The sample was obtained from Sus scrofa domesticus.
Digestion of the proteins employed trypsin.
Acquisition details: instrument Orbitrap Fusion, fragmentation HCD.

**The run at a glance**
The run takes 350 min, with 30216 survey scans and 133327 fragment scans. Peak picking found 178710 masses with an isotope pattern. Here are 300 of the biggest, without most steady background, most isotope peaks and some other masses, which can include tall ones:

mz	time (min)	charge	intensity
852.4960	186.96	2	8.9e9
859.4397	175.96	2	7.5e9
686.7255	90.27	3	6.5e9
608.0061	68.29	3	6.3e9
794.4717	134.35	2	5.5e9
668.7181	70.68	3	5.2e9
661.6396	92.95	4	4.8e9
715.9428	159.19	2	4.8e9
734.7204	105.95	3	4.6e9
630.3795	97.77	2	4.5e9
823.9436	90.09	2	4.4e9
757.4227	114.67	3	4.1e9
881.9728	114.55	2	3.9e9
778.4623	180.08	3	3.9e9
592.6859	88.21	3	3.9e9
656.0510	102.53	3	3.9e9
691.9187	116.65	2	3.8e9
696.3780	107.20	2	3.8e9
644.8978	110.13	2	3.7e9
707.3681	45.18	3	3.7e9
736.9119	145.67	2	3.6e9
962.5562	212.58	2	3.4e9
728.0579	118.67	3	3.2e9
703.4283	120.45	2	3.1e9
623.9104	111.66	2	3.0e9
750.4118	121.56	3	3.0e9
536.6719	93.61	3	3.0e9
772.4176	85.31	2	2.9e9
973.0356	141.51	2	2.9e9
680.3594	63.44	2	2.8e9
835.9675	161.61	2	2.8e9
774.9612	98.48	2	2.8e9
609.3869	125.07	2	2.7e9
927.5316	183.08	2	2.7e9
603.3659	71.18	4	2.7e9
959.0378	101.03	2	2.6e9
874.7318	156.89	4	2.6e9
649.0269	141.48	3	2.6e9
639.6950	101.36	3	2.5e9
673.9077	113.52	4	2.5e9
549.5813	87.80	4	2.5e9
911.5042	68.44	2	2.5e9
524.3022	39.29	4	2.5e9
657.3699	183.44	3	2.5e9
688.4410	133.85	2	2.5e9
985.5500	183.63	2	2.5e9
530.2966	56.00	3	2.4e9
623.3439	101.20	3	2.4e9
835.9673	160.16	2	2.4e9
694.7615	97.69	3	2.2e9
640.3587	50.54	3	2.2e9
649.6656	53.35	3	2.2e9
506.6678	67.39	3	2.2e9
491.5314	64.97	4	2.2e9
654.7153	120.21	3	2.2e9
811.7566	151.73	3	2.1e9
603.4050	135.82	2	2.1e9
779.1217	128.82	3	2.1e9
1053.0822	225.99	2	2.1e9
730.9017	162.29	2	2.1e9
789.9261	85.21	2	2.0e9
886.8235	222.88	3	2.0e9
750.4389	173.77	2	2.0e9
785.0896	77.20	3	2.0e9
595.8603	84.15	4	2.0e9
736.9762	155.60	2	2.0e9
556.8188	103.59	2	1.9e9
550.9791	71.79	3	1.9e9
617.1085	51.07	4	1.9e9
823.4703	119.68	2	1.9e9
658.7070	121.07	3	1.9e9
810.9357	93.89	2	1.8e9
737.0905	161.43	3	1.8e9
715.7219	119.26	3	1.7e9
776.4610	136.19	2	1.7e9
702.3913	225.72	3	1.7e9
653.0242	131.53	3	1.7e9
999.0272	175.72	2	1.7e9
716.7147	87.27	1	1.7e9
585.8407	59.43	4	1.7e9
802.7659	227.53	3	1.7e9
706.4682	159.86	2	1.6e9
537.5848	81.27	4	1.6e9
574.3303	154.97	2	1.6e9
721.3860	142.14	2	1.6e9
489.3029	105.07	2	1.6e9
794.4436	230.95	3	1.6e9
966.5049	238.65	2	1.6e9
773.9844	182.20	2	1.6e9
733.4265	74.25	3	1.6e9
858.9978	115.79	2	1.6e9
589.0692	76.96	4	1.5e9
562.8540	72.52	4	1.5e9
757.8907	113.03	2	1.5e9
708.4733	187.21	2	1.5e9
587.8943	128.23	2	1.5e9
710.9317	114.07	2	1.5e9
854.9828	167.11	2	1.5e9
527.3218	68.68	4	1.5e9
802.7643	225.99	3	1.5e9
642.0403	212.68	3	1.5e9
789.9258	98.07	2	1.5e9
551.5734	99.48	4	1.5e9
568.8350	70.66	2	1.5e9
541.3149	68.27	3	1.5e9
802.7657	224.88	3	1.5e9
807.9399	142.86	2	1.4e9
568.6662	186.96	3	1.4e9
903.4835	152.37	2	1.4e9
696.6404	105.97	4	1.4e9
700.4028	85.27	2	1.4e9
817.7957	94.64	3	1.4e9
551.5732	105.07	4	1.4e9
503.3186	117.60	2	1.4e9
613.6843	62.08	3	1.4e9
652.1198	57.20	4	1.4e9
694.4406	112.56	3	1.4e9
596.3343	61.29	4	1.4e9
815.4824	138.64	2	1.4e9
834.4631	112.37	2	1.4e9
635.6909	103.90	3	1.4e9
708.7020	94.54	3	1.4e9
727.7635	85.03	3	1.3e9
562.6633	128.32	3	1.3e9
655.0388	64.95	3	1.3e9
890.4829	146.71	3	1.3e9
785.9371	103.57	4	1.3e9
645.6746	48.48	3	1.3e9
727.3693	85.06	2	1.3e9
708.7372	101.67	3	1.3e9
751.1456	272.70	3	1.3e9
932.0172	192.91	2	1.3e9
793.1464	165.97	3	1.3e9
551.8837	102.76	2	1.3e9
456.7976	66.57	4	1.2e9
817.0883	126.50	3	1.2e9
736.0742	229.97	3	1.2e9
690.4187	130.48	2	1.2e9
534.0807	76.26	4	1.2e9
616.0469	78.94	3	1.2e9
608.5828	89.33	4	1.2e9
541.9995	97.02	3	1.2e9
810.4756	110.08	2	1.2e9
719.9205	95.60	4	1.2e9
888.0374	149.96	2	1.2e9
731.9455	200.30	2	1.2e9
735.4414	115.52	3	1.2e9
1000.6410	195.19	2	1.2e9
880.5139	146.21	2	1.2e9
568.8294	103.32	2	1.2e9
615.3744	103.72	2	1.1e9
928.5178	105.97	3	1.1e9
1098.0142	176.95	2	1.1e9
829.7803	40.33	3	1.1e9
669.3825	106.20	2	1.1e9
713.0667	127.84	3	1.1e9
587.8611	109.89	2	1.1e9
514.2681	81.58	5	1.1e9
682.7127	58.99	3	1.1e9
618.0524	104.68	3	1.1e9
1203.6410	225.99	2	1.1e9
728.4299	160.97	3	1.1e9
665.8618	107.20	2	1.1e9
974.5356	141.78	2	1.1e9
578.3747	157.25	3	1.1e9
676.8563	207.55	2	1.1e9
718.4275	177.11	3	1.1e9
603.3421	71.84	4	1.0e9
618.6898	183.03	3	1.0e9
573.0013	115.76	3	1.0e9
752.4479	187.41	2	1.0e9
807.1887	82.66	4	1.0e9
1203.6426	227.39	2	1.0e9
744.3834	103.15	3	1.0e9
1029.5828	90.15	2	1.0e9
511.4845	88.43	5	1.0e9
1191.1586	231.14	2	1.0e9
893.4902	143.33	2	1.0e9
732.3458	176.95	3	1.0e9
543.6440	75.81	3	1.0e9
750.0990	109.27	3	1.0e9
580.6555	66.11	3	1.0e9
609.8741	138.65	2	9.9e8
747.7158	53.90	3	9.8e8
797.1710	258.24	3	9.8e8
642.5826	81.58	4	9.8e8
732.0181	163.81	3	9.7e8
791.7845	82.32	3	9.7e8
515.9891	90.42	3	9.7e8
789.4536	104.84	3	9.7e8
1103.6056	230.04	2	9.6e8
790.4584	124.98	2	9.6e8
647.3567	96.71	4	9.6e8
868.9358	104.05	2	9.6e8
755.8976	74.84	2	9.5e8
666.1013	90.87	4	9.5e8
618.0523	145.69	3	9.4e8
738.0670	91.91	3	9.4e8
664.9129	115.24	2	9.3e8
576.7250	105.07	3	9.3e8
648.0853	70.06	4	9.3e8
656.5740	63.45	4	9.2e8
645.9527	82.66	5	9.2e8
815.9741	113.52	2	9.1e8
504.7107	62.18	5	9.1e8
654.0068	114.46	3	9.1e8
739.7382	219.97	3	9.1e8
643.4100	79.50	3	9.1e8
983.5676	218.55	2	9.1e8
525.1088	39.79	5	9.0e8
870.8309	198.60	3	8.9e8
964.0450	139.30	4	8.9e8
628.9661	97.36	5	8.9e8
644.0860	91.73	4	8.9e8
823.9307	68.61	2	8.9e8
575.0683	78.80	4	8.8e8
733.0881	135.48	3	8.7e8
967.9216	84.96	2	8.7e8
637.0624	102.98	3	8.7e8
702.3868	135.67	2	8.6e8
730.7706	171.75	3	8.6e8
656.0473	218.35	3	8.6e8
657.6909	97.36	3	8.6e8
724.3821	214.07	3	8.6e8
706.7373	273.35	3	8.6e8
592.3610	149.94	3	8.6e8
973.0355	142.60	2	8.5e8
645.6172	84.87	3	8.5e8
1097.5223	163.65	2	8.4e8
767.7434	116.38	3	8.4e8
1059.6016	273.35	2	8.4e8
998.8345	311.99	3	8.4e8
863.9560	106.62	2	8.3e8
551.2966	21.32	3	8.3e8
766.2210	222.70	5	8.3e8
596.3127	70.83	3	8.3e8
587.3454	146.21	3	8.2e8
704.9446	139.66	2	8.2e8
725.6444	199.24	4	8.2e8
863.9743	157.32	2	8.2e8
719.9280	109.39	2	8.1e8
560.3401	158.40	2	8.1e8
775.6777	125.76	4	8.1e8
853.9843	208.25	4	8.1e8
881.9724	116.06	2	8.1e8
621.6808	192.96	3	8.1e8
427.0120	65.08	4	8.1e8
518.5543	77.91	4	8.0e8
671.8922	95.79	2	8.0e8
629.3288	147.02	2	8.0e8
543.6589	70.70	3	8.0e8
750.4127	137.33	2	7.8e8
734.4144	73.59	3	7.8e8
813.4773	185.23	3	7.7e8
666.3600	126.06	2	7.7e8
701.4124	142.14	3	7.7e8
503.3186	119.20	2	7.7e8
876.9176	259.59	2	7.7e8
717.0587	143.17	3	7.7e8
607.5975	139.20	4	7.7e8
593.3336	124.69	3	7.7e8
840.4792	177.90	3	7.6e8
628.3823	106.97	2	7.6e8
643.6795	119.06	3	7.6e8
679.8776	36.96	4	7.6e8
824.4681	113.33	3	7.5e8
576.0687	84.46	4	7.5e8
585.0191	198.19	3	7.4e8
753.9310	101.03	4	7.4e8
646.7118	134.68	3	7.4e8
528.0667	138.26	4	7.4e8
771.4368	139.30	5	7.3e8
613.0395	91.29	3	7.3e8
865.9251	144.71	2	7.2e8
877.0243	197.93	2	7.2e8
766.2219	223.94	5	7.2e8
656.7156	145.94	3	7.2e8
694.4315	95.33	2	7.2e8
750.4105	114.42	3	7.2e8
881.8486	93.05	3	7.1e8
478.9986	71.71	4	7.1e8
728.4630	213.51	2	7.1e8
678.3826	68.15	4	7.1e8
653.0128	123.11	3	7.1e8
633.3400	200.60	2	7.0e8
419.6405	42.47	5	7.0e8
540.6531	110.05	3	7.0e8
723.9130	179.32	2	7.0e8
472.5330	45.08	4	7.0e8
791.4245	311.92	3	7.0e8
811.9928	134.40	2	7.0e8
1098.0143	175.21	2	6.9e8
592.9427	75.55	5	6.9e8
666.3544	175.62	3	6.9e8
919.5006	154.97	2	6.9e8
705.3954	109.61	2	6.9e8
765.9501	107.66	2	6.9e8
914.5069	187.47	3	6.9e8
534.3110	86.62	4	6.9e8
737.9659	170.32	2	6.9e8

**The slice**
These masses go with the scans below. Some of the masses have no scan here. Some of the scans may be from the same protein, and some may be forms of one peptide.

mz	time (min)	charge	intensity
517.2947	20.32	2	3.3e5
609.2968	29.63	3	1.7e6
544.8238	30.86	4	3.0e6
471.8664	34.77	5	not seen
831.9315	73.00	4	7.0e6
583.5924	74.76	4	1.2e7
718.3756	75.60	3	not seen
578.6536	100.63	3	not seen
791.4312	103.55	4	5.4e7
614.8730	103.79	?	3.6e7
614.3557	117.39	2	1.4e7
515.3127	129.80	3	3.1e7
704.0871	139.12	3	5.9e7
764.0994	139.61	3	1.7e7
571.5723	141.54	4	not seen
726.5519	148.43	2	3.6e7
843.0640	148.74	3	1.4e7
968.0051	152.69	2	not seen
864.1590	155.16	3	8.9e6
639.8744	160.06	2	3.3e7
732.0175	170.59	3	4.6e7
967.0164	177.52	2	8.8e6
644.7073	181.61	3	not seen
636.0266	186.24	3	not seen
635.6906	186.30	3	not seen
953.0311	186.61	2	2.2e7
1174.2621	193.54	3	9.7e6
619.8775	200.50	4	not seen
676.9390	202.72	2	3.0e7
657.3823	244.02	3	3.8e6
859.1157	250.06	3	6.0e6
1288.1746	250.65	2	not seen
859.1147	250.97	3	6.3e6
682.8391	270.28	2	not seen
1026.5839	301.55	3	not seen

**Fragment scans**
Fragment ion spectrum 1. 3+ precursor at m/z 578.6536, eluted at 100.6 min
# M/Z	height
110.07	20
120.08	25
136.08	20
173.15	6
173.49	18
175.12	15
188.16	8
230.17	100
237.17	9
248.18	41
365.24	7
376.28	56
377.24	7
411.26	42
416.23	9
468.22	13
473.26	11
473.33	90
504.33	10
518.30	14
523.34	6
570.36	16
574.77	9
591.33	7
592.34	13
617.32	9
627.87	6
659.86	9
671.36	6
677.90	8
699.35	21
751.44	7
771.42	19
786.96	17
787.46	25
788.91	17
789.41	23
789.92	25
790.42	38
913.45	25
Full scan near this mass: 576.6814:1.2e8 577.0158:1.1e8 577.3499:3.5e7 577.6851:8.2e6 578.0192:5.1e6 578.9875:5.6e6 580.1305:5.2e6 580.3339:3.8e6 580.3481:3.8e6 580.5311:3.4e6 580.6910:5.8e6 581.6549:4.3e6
Shortlist: none found

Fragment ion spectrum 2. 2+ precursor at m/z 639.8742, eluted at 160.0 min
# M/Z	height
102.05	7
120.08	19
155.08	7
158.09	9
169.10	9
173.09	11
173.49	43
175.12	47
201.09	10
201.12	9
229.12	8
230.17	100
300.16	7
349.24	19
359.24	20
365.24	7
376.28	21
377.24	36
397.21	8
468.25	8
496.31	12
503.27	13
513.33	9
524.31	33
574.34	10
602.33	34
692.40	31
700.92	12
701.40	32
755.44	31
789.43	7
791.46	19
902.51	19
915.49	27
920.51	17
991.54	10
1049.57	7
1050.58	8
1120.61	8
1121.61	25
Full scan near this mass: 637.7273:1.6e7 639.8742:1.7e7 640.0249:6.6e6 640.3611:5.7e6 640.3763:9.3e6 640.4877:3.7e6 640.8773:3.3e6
Shortlist: {"(+229.16)-FFPAVEALR": "firm"}
Ion assignments: imm. E (102.05); imm. F (120.08); y1-NH3 (158.09); int(PA) (169.10); int(EA-CO) (173.09); y1 (175.12); int(EA) (201.09); int(VE-CO) (201.12); int(VE) (229.12); tag ion (230.17); int(AVE) (300.16); a1 (349.24); y3 (359.24); b1 (377.24); int(PAVE) (397.21); int(PAVEA) (468.25); a2 (496.31); b2 (524.31); b4 (692.40); y7 (755.44); b5 (791.46); y8 (902.51); b6 (920.51); b7 (991.54)

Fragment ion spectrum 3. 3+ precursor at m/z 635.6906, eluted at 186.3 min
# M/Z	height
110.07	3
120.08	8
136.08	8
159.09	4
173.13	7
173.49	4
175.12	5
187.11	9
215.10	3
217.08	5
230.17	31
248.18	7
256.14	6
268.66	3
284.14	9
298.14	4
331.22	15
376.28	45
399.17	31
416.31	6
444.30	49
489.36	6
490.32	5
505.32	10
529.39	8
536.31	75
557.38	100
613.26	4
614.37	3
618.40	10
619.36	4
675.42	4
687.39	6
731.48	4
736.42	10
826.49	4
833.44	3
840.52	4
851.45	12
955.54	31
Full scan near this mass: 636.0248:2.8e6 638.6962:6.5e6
Shortlist: {"(+229.16)-TIIPWDVDTVC(+57.02)K(+229.16)": "firm"}
Ion assignments: imm. W (159.09); int(DV-CO) (187.11); int(DV) (215.10); int(DT) (217.08); tag ion (230.17); int(PW-CO) (256.14); y2 2+ (268.66); int(PW) (284.14); b1 (331.22); y1 (376.28); int(PWD) (399.17); a2 (416.31); b2 (444.30); a3 (529.39); y2 (536.31); b3 (557.38); int(PWDVD) (613.26); y4 (736.42); y5-H2O (833.44); b5 (840.52); y5 (851.45); b6 (955.54)

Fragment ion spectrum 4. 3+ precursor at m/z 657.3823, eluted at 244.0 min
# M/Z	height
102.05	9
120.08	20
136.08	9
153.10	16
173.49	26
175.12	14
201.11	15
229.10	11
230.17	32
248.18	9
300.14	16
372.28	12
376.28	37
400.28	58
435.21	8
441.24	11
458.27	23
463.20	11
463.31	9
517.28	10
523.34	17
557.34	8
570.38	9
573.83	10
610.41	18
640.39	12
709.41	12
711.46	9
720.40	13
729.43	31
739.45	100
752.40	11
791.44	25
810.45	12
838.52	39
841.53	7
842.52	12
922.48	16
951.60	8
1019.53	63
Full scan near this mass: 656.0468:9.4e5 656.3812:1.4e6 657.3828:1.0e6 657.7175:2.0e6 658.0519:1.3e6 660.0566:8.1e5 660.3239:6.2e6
Shortlist: {"(+229.16)-GIPIEVIPMAYVPVSR": "firm"}
Ion assignments: imm. E (102.05); imm. Y (136.08); y1 (175.12); int(PM-CO) (201.11); int(PM) (229.10); tag ion (230.17); int(PMA) (300.14); a2 (372.28); b2 (400.28); y4-NH3 (441.24); y4 (458.27); int(PMAY) (463.20); y5 (557.34); b4 (610.41); a5 (711.46); y6 (720.40); b5 (739.45); y7 (791.44); b6 (838.52); y8 (922.48); b7 (951.60); y9 (1019.53)
Likely interfering peptide: (+229.16)-LSVEALNSLTGEFK(+229.16) (3+, m/z 656.05): y1 (376.28); y2 (523.34); y4 (709.41); b5 (729.43); y5 (810.45); b6 (842.52)

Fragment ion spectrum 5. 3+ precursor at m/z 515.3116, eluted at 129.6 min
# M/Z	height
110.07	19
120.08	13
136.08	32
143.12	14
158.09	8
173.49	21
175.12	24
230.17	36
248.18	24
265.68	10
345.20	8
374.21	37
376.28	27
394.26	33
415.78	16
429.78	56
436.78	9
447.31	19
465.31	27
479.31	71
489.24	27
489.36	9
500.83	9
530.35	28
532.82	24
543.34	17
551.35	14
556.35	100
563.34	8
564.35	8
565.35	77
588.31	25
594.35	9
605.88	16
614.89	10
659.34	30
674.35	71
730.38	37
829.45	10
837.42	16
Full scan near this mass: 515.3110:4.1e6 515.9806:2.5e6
Shortlist: no reliable match

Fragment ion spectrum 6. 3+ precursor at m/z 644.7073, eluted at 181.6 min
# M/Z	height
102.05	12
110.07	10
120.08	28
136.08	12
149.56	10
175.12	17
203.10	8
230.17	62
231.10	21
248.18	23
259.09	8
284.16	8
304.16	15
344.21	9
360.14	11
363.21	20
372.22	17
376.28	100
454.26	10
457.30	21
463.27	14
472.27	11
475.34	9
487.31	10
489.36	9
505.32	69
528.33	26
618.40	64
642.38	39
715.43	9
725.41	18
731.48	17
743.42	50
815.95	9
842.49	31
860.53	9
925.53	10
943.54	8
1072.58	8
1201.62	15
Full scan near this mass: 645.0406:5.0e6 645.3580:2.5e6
Shortlist: {"(+229.16)-NLANTVTEEILEK(+229.16)": "firm"}
Ion assignments: imm. E (102.05); int(TE-CO) (203.10); tag ion (230.17); int(TE) (231.10); int(EE) (259.09); b1 (344.21); int(TEE) (360.14); y1 (376.28); b2 (457.30); y2-H2O (487.31); y2 (505.32); b3 (528.33); y3 (618.40); b4 (642.38); a5 (715.43); b5-H2O (725.41); y4 (731.48); b5 (743.42); b6 (842.49); y5 (860.53); b7-H2O (925.53); b7 (943.54); b8 (1072.58); b9 (1201.62)

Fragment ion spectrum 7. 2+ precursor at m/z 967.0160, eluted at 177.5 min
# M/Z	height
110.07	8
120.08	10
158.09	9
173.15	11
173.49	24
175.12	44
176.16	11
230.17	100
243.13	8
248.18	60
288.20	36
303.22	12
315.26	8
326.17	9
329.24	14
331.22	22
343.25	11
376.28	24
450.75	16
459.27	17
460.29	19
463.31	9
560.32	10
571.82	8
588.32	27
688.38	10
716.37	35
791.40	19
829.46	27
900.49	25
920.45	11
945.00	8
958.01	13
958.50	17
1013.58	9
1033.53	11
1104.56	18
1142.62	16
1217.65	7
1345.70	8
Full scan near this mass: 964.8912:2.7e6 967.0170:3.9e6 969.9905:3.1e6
Shortlist: {"(+229.16)-TQEQLALEMAELTAR": "firm"}
Ion assignments: y1-NH3 (158.09); y1 (175.12); tag ion (230.17); int(LE) (243.13); a1 (303.22); b1 (331.22); b2 (459.27); y4 (460.29); a3 (560.32); b3 (588.32); a4 (688.38); b4 (716.37); y7 (791.40); b5 (829.46); b6 (900.49); y8 (920.45); precursor-H2O 2+ (958.01); precursor-NH3 2+ (958.50); b7 (1013.58); y9 (1033.53); y10 (1104.56); b8 (1142.62); y11 (1217.65); y12 (1345.70)

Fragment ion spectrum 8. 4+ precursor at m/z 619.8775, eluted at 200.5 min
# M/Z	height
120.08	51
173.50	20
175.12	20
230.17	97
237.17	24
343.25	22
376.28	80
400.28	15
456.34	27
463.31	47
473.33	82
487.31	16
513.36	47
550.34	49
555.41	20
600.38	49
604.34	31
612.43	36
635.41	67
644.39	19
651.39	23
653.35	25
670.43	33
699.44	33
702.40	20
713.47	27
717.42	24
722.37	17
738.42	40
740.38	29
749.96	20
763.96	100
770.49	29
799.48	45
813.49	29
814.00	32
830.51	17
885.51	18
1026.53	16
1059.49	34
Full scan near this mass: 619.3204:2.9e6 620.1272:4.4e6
Shortlist: {"(+229.16)-IIVDELK(+229.16)QEVISTSSK(+229.16)": "firm"}
Ion assignments: tag ion (230.17); b1 (343.25); y1 (376.28); b2 (456.34); y2 (463.31); y3 (550.34); b3 (555.41); y9 2+ (604.34); b7 2+ (635.41); y4 (651.39); b4 (670.43); b8 2+ (699.44); y5 (738.42); b9 2+ (763.96); b5 (799.48); b10 2+ (813.49); b10 2+ M+1 (814.00); y11-H2O 2+ (830.51)

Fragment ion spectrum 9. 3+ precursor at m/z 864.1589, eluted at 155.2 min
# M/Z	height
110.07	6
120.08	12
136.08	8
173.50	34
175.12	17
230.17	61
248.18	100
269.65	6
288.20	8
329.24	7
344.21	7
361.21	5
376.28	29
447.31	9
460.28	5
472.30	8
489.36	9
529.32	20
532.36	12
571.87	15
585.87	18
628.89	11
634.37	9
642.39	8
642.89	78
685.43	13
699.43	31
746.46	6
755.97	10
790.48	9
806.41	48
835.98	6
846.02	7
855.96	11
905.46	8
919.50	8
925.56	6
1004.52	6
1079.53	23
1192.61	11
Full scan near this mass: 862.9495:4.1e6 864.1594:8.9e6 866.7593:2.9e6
Shortlist: {"(+229.16)-VK(+229.16)QENLNLIC(+57.02)IPTSFQAR selected as M+1": "firm"}
Ion assignments: imm. F (120.08); y1 (175.12); tag ion (230.17); b1 (329.24); b4 2+ (472.30); b5 2+ (529.32); b6 2+ (585.87); b7-NH3 2+ (634.37); b7 2+ (642.89); b8 2+ (699.43); b9 2+ (755.97); y7 (806.41); b10 2+ (835.98); y8 (919.50); y9 (1079.53); y10 (1192.61)

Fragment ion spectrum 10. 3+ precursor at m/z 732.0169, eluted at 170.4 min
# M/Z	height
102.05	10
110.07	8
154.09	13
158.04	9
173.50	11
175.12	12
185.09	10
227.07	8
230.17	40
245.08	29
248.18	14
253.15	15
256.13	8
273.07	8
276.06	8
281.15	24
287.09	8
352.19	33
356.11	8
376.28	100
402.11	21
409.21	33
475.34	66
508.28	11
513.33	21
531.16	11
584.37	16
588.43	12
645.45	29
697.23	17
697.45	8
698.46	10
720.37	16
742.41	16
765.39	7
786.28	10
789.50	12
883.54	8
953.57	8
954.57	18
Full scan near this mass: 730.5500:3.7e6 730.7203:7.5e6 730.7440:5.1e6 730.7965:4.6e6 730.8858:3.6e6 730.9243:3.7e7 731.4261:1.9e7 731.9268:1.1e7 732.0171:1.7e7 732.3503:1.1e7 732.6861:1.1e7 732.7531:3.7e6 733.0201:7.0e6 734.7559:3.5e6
Shortlist: {"(+42.01)-EAC(+57.02)EGEGPDPRAPAAGNPK(+229.16)": "tentative"}
Ion assignments: imm. E (102.05); tag ion (230.17); y1 (376.28); y7 (883.54); y8 (954.57)

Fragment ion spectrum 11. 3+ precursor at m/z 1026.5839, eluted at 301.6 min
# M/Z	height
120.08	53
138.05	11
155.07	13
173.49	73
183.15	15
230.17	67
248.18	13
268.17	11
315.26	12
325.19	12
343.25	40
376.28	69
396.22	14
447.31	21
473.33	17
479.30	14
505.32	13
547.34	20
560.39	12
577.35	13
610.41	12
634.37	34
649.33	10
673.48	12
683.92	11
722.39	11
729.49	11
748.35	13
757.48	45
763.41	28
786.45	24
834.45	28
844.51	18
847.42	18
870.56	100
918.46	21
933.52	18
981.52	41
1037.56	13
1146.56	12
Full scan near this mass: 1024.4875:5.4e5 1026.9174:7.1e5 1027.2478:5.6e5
Shortlist: {"(+229.16)-IPIGFIPLGQTSTLSQTLFAESGNK(+229.16)": "good"}
Ion assignments: imm. F (120.08); tag ion (230.17); int(PIG) (268.17); a1 (315.26); b1 (343.25); y1 (376.28); int(PLGQ) (396.22); y3 (547.34); b4 (610.41); y4 (634.37); a5 (729.49); b5 (757.48); y5 (763.41); y6 (834.45); b6 (870.56); y7 (981.52)

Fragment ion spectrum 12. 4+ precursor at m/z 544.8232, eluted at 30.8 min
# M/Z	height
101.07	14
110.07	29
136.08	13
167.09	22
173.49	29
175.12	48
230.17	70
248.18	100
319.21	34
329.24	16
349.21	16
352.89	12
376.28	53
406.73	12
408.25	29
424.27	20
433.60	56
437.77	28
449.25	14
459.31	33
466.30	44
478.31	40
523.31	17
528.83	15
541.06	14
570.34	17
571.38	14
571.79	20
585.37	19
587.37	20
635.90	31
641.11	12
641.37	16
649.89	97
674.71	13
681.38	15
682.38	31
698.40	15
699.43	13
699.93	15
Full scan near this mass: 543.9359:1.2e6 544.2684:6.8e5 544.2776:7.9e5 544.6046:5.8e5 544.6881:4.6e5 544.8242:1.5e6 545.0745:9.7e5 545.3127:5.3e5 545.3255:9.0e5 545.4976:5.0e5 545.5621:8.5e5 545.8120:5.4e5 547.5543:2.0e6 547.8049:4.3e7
Shortlist: {"(+229.16)-RK(+229.16)PDTIEVQQM(+15.99)K(+229.16)": "firm"}
Ion assignments: imm. Q (101.07); tag ion (230.17); b4 3+ (319.21); b5 3+ (352.89); y1 (376.28); b7 3+ (433.60); y2-CH4SO (459.31); b4 2+ (478.31); y2 (523.31); b5 2+ (528.83); int(K(+229.16)PD) (570.34); b6 2+ (585.37); y3-CH4SO (587.37); b7 2+ (649.89); b8 2+ (699.43); b8 2+ M+1 (699.93)

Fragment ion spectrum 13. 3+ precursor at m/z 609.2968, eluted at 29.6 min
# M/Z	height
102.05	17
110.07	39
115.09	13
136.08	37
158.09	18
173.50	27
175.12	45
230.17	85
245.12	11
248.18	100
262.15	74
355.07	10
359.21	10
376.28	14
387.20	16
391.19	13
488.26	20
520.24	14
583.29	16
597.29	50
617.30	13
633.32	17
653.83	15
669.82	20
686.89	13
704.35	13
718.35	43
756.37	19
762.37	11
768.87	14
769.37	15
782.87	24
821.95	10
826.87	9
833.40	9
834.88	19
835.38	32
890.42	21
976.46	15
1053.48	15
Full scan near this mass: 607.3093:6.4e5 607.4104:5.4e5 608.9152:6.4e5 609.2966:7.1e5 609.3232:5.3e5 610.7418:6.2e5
Shortlist: {"(+229.16)-EEERYGAELEESR": "firm"}
Ion assignments: imm. E (102.05); imm. Y (136.08); y1-NH3 (158.09); y1 (175.12); tag ion (230.17); y2-NH3 (245.12); y2 (262.15); b1 (359.21); b4 2+ (387.20); y3 (391.19); b2 (488.26); y4 (520.24); b8 2+ (597.29); b3 (617.30); y5 (633.32); b9 2+ (653.83); y11 2+ (669.82); b10 2+ (718.35); b4-NH3 (756.37); y6 (762.37); b11 2+ (782.87); y7 (833.40); y8 (890.42); b6-NH3 (976.46); y9 (1053.48)

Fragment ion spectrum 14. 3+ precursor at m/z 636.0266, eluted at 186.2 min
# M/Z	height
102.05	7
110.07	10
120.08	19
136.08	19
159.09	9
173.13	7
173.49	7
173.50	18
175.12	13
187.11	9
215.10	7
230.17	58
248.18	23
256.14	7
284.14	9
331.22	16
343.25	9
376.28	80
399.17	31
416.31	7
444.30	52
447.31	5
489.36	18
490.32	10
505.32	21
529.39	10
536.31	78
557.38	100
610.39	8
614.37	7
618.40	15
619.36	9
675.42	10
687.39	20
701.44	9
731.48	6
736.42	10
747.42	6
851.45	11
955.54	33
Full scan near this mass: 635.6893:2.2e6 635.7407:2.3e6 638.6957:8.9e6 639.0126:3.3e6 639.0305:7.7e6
Shortlist: {"(+229.16)-TIIPWDVDTVC(+57.02)K(+229.16) selected as M+1": "firm"}
Ion assignments: imm. W (159.09); int(DV-CO) (187.11); int(DV) (215.10); tag ion (230.17); int(PW-CO) (256.14); int(PW) (284.14); b1 (331.22); y1 (376.28); int(PWD) (399.17); a2 (416.31); b2 (444.30); a3 (529.39); y2 (536.31); b3 (557.38); y4 (736.42); y5 (851.45); b6 (955.54)

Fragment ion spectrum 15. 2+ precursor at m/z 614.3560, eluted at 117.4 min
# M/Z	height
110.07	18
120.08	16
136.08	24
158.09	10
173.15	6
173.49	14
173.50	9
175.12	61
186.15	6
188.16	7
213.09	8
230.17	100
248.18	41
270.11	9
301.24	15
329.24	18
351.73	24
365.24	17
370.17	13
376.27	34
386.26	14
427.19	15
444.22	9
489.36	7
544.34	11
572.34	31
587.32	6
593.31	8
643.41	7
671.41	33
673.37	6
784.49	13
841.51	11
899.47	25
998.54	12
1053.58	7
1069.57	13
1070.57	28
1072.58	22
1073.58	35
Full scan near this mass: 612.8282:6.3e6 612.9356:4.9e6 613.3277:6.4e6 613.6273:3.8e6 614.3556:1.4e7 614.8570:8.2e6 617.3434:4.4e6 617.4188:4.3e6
Shortlist: {"(+229.16)-VGWVLGPDR": "firm"}
Ion assignments: y1-NH3 (158.09); y1 (175.12); tag ion (230.17); int(GPD) (270.11); a1 (301.24); b1 (329.24); y3-NH3 (370.17); b2 (386.26); y4-NH3 (427.19); y4 (444.22); a3 (544.34); b3 (572.34); a4 (643.41); b4 (671.41); b5 (784.49); b6 (841.51); y8 (899.47)

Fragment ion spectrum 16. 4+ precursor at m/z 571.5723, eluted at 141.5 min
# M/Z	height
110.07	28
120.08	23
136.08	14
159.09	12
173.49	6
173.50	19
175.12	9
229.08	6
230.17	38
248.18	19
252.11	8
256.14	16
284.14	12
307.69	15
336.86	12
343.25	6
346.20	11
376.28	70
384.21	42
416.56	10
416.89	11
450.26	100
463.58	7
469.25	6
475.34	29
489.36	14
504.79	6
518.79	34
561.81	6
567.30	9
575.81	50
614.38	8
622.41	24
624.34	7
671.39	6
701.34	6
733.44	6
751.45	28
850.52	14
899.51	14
Shortlist: {"(+229.16)-RLDGIDHNPWVEFVK(+229.16)": "firm"}
Ion assignments: imm. H (110.07); imm. F (120.08); imm. W (159.09); tag ion (230.17); int(HN) (252.11); int(PW-CO) (256.14); int(PW) (284.14); b3 2+ (307.69); b7 3+ (346.20); y1 (376.28); b8 3+ (384.21); b9 3+ (416.56); b9 3+ M+1 (416.89); b6 2+ (450.26); y2 (475.34); b7 2+ (518.79); b8-NH3 2+ (567.30); b8 2+ (575.81); b3 (614.38); y3 (622.41); b9 2+ (624.34); y4-H2O (733.44); y4 (751.45); y5 (850.52); b6 (899.51)

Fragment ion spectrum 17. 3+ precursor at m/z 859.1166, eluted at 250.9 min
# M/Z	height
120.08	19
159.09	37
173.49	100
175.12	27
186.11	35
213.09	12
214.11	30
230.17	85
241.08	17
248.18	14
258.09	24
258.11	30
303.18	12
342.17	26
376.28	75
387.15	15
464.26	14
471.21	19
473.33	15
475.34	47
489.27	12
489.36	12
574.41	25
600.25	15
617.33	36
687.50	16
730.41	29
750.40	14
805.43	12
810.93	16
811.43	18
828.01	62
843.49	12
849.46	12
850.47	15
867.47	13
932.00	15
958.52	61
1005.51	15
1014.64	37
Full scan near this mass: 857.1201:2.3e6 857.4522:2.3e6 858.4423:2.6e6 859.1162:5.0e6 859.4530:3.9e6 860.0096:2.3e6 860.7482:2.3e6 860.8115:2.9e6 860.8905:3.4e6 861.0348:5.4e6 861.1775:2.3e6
Shortlist: {"(+229.16)-GMAQILDPC(+57.02)WC(+57.02)PTELVVK(+229.16)": "good"}
Ion assignments: imm. W (159.09); tag ion (230.17); y1 (376.28); y2 (475.34); b3 (489.27); y3 (574.41); b4 (617.33); y4 (687.50); b5 (730.41); b6 (843.49); b7 (958.52); y7 (1014.64)

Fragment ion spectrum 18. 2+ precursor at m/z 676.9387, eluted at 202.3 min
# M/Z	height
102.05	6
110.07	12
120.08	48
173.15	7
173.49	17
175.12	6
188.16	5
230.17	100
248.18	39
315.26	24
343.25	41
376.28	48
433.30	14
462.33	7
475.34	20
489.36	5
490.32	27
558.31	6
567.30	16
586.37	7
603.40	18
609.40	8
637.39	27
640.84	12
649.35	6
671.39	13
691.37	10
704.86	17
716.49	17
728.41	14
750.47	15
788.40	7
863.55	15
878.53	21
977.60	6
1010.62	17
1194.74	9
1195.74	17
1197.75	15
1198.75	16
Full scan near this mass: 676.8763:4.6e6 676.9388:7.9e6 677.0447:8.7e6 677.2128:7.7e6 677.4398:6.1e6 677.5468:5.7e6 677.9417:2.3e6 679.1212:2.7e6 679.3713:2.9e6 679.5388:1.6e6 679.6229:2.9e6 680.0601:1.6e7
Shortlist: {"(+229.16)-LFFLQVK(+229.16)": "good"}
Ion assignments: imm. F (120.08); tag ion (230.17); a1 (315.26); b1 (343.25); y1 (376.28); a2 (462.33); y2 (475.34); b2 (490.32); y3-NH3 (586.37); y3 (603.40); a3 (609.40); b3 (637.39); y4 (716.49); b4 (750.47); y5 (863.55); b5 (878.53); b6 (977.60); y6 (1010.62)

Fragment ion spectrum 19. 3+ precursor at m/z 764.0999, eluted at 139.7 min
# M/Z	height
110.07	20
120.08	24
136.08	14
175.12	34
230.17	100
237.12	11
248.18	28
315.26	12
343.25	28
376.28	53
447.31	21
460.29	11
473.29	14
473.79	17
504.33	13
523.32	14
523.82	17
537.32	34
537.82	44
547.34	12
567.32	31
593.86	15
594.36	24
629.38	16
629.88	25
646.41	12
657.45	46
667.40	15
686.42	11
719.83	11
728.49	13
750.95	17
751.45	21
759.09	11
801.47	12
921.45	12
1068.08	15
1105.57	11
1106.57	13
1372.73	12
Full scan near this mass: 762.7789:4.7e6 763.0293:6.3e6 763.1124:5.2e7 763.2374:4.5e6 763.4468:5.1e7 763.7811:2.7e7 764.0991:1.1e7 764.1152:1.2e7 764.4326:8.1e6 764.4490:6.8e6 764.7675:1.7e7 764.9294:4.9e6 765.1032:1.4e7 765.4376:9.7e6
Shortlist: {"(+229.16)-K(+229.16)TQEQLALEMAELTAR": "good"}
Ion assignments: y1 (175.12); tag ion (230.17); y4 (460.29); b4 2+ (473.29); b5 2+ (537.32); b5 2+ M+1 (537.82); b6 2+ (593.86); b7 2+ (629.38); b7 2+ M+1 (629.88)

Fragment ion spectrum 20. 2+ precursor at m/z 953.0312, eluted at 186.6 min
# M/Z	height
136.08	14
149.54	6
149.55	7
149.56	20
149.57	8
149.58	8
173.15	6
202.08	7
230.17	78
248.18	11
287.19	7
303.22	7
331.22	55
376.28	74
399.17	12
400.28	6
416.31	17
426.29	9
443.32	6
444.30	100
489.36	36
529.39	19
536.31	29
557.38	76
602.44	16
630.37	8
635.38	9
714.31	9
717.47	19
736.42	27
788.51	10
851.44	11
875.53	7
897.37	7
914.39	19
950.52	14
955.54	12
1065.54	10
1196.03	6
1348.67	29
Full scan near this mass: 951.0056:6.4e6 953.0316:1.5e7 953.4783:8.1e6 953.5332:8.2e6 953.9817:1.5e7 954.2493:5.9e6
Same neutral mass as scan 3, in a different charge state and at about the same time. Shared peaks include scan 3's b1, b2, b3, b6, y1, y2, y4 and y5.
Shortlist: {"(+229.16)-TIIPWDVDTVC(+57.02)K(+229.16)": "firm"}
Ion assignments: tag ion (230.17); a1 (303.22); b1 (331.22); y1 (376.28); int(PWD) (399.17); a2 (416.31); b2-H2O (426.29); b2 (444.30); a3 (529.39); y2 (536.31); b3 (557.38); y3 (635.38); int(PWDVDT) (714.31); y4 (736.42); y5 (851.44); y6 (950.52); b6 (955.54); y7 (1065.54); y9 (1348.67)

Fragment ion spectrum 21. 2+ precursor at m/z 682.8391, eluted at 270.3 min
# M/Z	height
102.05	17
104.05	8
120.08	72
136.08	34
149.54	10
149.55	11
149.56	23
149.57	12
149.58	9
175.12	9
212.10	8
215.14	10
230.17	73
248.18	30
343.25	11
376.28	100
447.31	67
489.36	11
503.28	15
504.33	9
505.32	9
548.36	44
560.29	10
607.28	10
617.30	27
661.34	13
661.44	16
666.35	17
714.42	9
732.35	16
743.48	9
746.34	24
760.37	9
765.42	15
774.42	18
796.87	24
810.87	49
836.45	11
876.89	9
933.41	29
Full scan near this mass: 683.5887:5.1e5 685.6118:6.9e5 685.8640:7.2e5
Shortlist: no peptide assigned

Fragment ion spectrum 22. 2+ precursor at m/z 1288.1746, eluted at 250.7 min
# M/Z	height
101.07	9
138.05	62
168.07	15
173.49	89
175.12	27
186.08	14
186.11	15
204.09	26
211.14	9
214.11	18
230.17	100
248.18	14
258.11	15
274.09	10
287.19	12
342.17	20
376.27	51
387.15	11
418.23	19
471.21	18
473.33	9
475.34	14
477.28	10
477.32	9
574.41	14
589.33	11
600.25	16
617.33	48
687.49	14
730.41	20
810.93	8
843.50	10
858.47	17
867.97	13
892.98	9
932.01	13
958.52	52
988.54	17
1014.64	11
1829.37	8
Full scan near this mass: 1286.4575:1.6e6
The same neutral mass as scan 17, in a different charge state and at about the same time. The peaks in common include that scan's b5, b6, b7, y1, y2, y3, y4 and y7.
Shortlist: {"(+229.16)-GMAQILDPC(+57.02)WC(+57.02)PTELVVK(+229.16)": "firm"}
Ion assignments: imm. Q (101.07); tag ion (230.17); b1 (287.19); y1 (376.27); b2 (418.23); y2 (475.34); y3 (574.41); a4 (589.33); b4 (617.33); y4 (687.49); b5 (730.41); b6 (843.50); b7 (958.52); y7 (1014.64)

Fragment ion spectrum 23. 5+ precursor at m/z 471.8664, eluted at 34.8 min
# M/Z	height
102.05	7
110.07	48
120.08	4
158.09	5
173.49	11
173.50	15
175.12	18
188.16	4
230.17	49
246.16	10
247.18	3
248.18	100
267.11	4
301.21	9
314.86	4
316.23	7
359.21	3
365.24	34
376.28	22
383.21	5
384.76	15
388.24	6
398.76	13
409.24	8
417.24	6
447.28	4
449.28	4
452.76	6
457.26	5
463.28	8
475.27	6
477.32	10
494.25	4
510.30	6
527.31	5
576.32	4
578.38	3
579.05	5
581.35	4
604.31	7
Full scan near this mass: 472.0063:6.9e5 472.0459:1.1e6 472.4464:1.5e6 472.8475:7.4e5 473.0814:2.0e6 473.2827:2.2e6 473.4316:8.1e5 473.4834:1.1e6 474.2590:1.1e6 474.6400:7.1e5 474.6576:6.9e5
Shortlist: unidentified

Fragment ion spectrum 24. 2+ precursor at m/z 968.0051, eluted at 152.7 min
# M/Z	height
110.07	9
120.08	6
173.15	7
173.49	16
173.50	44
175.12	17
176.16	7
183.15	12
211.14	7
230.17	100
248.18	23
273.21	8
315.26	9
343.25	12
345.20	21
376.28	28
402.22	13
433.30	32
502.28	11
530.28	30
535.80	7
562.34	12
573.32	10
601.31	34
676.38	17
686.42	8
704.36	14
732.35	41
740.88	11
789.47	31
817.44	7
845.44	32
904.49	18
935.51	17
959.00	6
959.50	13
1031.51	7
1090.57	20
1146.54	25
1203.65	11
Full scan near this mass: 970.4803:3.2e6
Shortlist: {"(+229.16)-DGQAMLWDLNEGK(+229.16)": "firm"}
Ion assignments: tag ion (230.17); b1 (345.20); y1 (376.28); b2 (402.22); y2 (433.30); a3 (502.28); b3 (530.28); y3 (562.34); a4 (573.32); b4 (601.31); y4 (676.38); a5 (704.36); b5 (732.35); y5 (789.47); a6 (817.44); b6 (845.44); y6 (904.49); precursor-H2O 2+ (959.00); precursor-NH3 2+ (959.50); b7 (1031.51); y7 (1090.57); b8 (1146.54); y8 (1203.65)

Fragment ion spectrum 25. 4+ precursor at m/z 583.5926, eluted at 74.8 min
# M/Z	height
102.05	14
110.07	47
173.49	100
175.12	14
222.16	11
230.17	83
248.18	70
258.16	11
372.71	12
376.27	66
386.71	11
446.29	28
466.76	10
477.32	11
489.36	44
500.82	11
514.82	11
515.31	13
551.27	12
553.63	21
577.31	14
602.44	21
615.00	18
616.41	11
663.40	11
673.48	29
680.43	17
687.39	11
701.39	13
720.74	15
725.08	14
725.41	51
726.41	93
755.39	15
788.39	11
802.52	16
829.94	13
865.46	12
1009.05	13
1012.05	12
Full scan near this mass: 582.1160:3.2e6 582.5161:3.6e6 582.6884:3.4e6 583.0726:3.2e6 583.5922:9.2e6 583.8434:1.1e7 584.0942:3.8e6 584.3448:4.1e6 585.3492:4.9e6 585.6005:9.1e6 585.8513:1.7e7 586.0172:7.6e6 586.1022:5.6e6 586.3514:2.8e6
Shortlist: {"(+229.16)-ERQEAEEAK(+229.16)EALLK(+229.16)": "firm"}
Ion assignments: imm. E (102.05); tag ion (230.17); b2 2+ (258.16); y1 (376.27); b4 2+ (386.71); y2 (489.36); b2 (515.31); b7 2+ (551.27); b10 3+ (553.63); b11 3+ (577.31); y3 (602.44); b12 3+ (615.00); y4 (673.48); y8 2+ (680.43); int(EEAK(+229.16)) (687.39); b4-NH3 (755.39); y5 (802.52); b10 2+ (829.94); b11 2+ (865.46)

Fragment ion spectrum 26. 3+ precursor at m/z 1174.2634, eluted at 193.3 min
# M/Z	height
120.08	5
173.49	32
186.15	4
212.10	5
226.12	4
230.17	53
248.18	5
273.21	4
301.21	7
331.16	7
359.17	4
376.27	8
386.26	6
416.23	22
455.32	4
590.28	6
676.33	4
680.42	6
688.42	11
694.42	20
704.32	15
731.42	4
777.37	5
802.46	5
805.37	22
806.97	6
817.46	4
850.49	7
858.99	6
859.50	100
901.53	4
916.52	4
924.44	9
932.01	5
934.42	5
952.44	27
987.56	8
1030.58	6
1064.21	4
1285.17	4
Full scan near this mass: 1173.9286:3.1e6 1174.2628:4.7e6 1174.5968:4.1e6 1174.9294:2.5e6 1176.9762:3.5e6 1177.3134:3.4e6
Shortlist: none found

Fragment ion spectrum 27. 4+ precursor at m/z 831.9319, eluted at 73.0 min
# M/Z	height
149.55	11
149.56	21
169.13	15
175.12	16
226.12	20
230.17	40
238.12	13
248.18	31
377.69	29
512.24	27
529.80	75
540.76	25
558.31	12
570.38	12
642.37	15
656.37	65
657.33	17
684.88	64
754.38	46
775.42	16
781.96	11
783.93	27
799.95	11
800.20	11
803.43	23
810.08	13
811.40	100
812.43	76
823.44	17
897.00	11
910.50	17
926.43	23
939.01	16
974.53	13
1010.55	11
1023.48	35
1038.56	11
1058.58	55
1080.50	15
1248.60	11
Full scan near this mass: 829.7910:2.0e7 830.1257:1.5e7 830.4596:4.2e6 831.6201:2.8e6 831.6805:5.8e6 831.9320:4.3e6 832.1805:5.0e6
Shortlist: {"(+229.16)-QGPERPPSRGAWAGLK(+229.16)GFQSTWC(+57.02)HR": "speculative", "(+229.16)-SSPQPPTPGSGK(+229.16)DPARGLQASC(+57.02)VAESQR selected as M+1": "speculative", "(+229.16)-SSPQ(+0.98)PPTPGSGK(+229.16)DPARGLQASC(+57.02)VAESQR": "speculative"}
Ion assignments for the first candidate: y1 (175.12); tag ion (230.17); b7-NH3 (974.53)

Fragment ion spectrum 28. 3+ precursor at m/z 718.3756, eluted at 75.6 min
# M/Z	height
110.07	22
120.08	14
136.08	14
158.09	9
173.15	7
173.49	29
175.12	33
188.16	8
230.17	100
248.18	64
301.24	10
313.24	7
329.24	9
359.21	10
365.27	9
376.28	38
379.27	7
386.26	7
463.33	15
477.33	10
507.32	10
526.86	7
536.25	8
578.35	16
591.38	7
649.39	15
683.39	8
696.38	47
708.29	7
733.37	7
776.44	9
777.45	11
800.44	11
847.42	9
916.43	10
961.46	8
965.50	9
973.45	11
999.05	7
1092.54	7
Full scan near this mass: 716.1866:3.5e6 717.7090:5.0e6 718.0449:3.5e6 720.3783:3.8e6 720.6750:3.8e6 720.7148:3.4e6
Shortlist: {"(+229.16)-Q(-17.03)AYTGNNSSQIQAAMK(+229.16)": "tentative", "(+229.16)-QAYTGN(-17.03)NSSQIQAAMK(+229.16)": "speculative", "(+229.16)-QAYTGNN(-17.03)SSQIQAAMK(+229.16)": "speculative"}
Positional isomers that this scan does not fully resolve.
Ion assignments for the first candidate: imm. Y (136.08); tag ion (230.17); y1 (376.28); y2 (507.32); y3 (578.35); y4 (649.39); b5 (733.37); y5 (777.45); b6 (847.42); b7 (961.46)

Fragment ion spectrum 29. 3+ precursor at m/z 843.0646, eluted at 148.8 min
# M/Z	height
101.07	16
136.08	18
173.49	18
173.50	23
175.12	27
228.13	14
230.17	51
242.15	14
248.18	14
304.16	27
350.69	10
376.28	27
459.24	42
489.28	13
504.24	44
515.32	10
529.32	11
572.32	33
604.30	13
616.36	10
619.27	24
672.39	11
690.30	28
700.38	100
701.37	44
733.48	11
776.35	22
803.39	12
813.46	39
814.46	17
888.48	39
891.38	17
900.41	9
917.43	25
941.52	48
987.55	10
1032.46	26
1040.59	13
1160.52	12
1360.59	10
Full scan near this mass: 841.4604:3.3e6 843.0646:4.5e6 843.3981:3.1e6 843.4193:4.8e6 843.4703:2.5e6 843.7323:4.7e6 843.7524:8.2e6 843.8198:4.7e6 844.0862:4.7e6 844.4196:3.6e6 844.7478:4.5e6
Shortlist: {"(+229.16)-VWTSGQVEEYDLDGDDINSR": "good"}
Ion assignments: imm. Q (101.07); imm. Y (136.08); y1 (175.12); tag ion (230.17); y4 (489.28); b2 (515.32); y5 (604.30); b3 (616.36); y7 (776.35); b6 (888.48); y8 (891.38); b7 (987.55)
Likely interfering peptide: (+229.16)-NDLQLQVQAEQDNLADAEER (3+, m/z 843.42): y2 (304.16); b2 (459.24); y4 (504.24); b3 (572.32); y5 (619.27); y6 (690.30); b4 (700.38); y7 (803.39); b5 (813.46); y8 (917.43); b6 (941.52); y9 (1032.46); b7 (1040.59); y10 (1160.52); y12 (1360.59)

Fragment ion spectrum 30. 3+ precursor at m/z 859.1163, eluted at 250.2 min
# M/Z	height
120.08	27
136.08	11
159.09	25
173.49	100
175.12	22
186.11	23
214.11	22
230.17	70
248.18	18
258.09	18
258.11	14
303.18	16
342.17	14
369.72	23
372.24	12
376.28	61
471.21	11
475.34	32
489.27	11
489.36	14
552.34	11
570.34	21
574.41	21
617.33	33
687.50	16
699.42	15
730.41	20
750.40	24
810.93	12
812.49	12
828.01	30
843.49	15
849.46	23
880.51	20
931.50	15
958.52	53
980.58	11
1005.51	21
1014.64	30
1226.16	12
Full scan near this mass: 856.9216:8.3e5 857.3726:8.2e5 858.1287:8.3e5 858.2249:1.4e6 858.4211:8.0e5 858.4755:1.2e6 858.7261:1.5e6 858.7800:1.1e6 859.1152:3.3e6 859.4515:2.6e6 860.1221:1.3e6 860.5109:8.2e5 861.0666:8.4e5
The same precursor as scan 17. Shared peaks include that scan's b5, b6, b7, y1, y2, y3, y4 and y7.
Shortlist: {"(+229.16)-GMAQILDPC(+57.02)WC(+57.02)PTELVVK(+229.16)": "good"}
Ion assignments: imm. W (159.09); tag ion (230.17); y1 (376.28); y2 (475.34); b3 (489.27); y3 (574.41); b4 (617.33); y4 (687.50); b5 (730.41); b6 (843.49); b7 (958.52); y7 (1014.64)

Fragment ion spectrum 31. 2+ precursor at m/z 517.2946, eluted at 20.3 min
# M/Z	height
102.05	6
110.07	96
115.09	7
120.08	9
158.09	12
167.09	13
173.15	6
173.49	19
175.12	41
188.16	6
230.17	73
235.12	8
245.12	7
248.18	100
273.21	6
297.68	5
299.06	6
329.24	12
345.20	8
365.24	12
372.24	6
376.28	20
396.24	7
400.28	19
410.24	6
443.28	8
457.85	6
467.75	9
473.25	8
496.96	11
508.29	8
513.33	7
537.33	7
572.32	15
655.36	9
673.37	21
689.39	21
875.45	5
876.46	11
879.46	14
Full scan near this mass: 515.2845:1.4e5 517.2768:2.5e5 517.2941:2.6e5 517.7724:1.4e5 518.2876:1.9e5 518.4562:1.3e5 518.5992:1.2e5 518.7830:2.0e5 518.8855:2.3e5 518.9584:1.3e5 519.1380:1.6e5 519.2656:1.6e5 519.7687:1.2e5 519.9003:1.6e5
Shortlist: {"(+229.16)-DAGVTVSR": "firm"}
Ion assignments: y1-NH3 (158.09); y1 (175.12); tag ion (230.17); y2-NH3 (245.12); b1 (345.20); b3 (473.25); precursor-H2O 2+ (508.29); b4 (572.32); b5-H2O (655.36); b5 (673.37); y7 (689.39)

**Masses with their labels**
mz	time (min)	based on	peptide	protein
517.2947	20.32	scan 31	(+229.16)-DAGVTVSR	Acylglycerol kinase, mitochondrial (A0A4X1V2B5)
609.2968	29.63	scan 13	(+229.16)-EEERYGAELEESR	ABCB8
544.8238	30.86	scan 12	(+229.16)-RK(+229.16)PDTIEVQQM(+15.99)K(+229.16)	MSN (or a close relative)
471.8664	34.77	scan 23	not assigned	-
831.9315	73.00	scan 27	(+229.16)-QGPERPPSRGAWAGLK(+229.16)GFQSTWC(+57.02)HR (only a guess)	-
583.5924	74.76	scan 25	(+229.16)-ERQEAEEAK(+229.16)EALLK(+229.16)	MSN
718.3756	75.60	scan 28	(+229.16)-Q(-17.03)AYTGNNSSQIQAAMK(+229.16) (only a guess)	TOMM70, if the peptide is right
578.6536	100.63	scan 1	not assigned	-
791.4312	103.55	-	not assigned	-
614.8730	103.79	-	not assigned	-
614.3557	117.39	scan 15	(+229.16)-VGWVLGPDR	KYAT1
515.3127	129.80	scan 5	not assigned	-
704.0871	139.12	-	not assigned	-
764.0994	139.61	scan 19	(+229.16)-K(+229.16)TQEQLALEMAELTAR	MSN
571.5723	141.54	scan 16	(+229.16)-RLDGIDHNPWVEFVK(+229.16)	KYAT1
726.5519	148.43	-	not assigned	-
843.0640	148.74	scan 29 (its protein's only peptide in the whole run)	(+229.16)-VWTSGQVEEYDLDGDDINSR	AQP1 (rests on one peptide)
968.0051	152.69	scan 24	(+229.16)-DGQAMLWDLNEGK(+229.16)	RACK1
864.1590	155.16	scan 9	(+229.16)-VK(+229.16)QENLNLIC(+57.02)IPTSFQAR selected as M+1	RPIA
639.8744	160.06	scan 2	(+229.16)-FFPAVEALR	DHDH
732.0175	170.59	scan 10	(+42.01)-EAC(+57.02)EGEGPDPRAPAAGNPK(+229.16) (only a guess)	KYAT1, if the peptide is right
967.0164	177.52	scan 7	(+229.16)-TQEQLALEMAELTAR	MSN
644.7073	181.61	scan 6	(+229.16)-NLANTVTEEILEK(+229.16)	SYNCRIP
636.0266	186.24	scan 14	(+229.16)-TIIPWDVDTVC(+57.02)K(+229.16) selected as M+1	BCKDHB
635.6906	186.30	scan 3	(+229.16)-TIIPWDVDTVC(+57.02)K(+229.16)	BCKDHB
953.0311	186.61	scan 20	(+229.16)-TIIPWDVDTVC(+57.02)K(+229.16)	BCKDHB
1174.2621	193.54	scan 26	not assigned	-
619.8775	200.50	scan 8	(+229.16)-IIVDELK(+229.16)QEVISTSSK(+229.16)	RACK1
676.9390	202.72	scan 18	(+229.16)-LFFLQVK(+229.16)	MSN (or a close relative)
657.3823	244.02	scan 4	(+229.16)-GIPIEVIPMAYVPVSR	RPIA
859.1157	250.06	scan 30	(+229.16)-GMAQILDPC(+57.02)WC(+57.02)PTELVVK(+229.16)	DHDH
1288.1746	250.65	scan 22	(+229.16)-GMAQILDPC(+57.02)WC(+57.02)PTELVVK(+229.16)	DHDH
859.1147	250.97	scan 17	(+229.16)-GMAQILDPC(+57.02)WC(+57.02)PTELVVK(+229.16)	DHDH
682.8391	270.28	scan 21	not assigned	-
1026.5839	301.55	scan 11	(+229.16)-IPIGFIPLGQTSTLSQTLFAESGNK(+229.16)	Acylglycerol kinase, mitochondrial (A0A4X1V2B5)

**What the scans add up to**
- Scans 2, 17, 22 and 30: 2 peptides of Trans-1,2-dihydrobenzene-1,2-diol dehydrogenase (DHDH, Q9TV69). These scans cover residues 128-136 and 245-262 of its 335 residues.
- Scans 4 and 9: 2 peptides of Ribose-5-phosphate isomerase (RPIA, A2TLM1). These scans cover residues 115-132 and 208-223 of its 306 residues.
- Scans 7, 12, 18, 19 and 25: 5 peptides of Moesin (MSN, P26042). These scans cover residues 101-107, 295-306, 392-405 and 412-427 of its 577 residues. 2 of the peptides could also come from a close relative.
- Scans 8 and 24: 2 peptides of Small ribosomal subunit protein RACK1 (RACK1, P63246). These scans cover residues 213-225 and 265-280 of its 317 residues.
- Scans 11 and 31: 2 peptides of Acylglycerol kinase, mitochondrial (A0A4X1V2B5). These scans cover residues 147-171 and 216-223 of its 528 residues.
- Scans 15 and 16: 2 peptides of Kynurenine--oxoglutarate transaminase 1 (KYAT1, A0A8D2C880). These scans cover residues 44-58 and 291-299 of its 487 residues. Scan 10 may belong here too.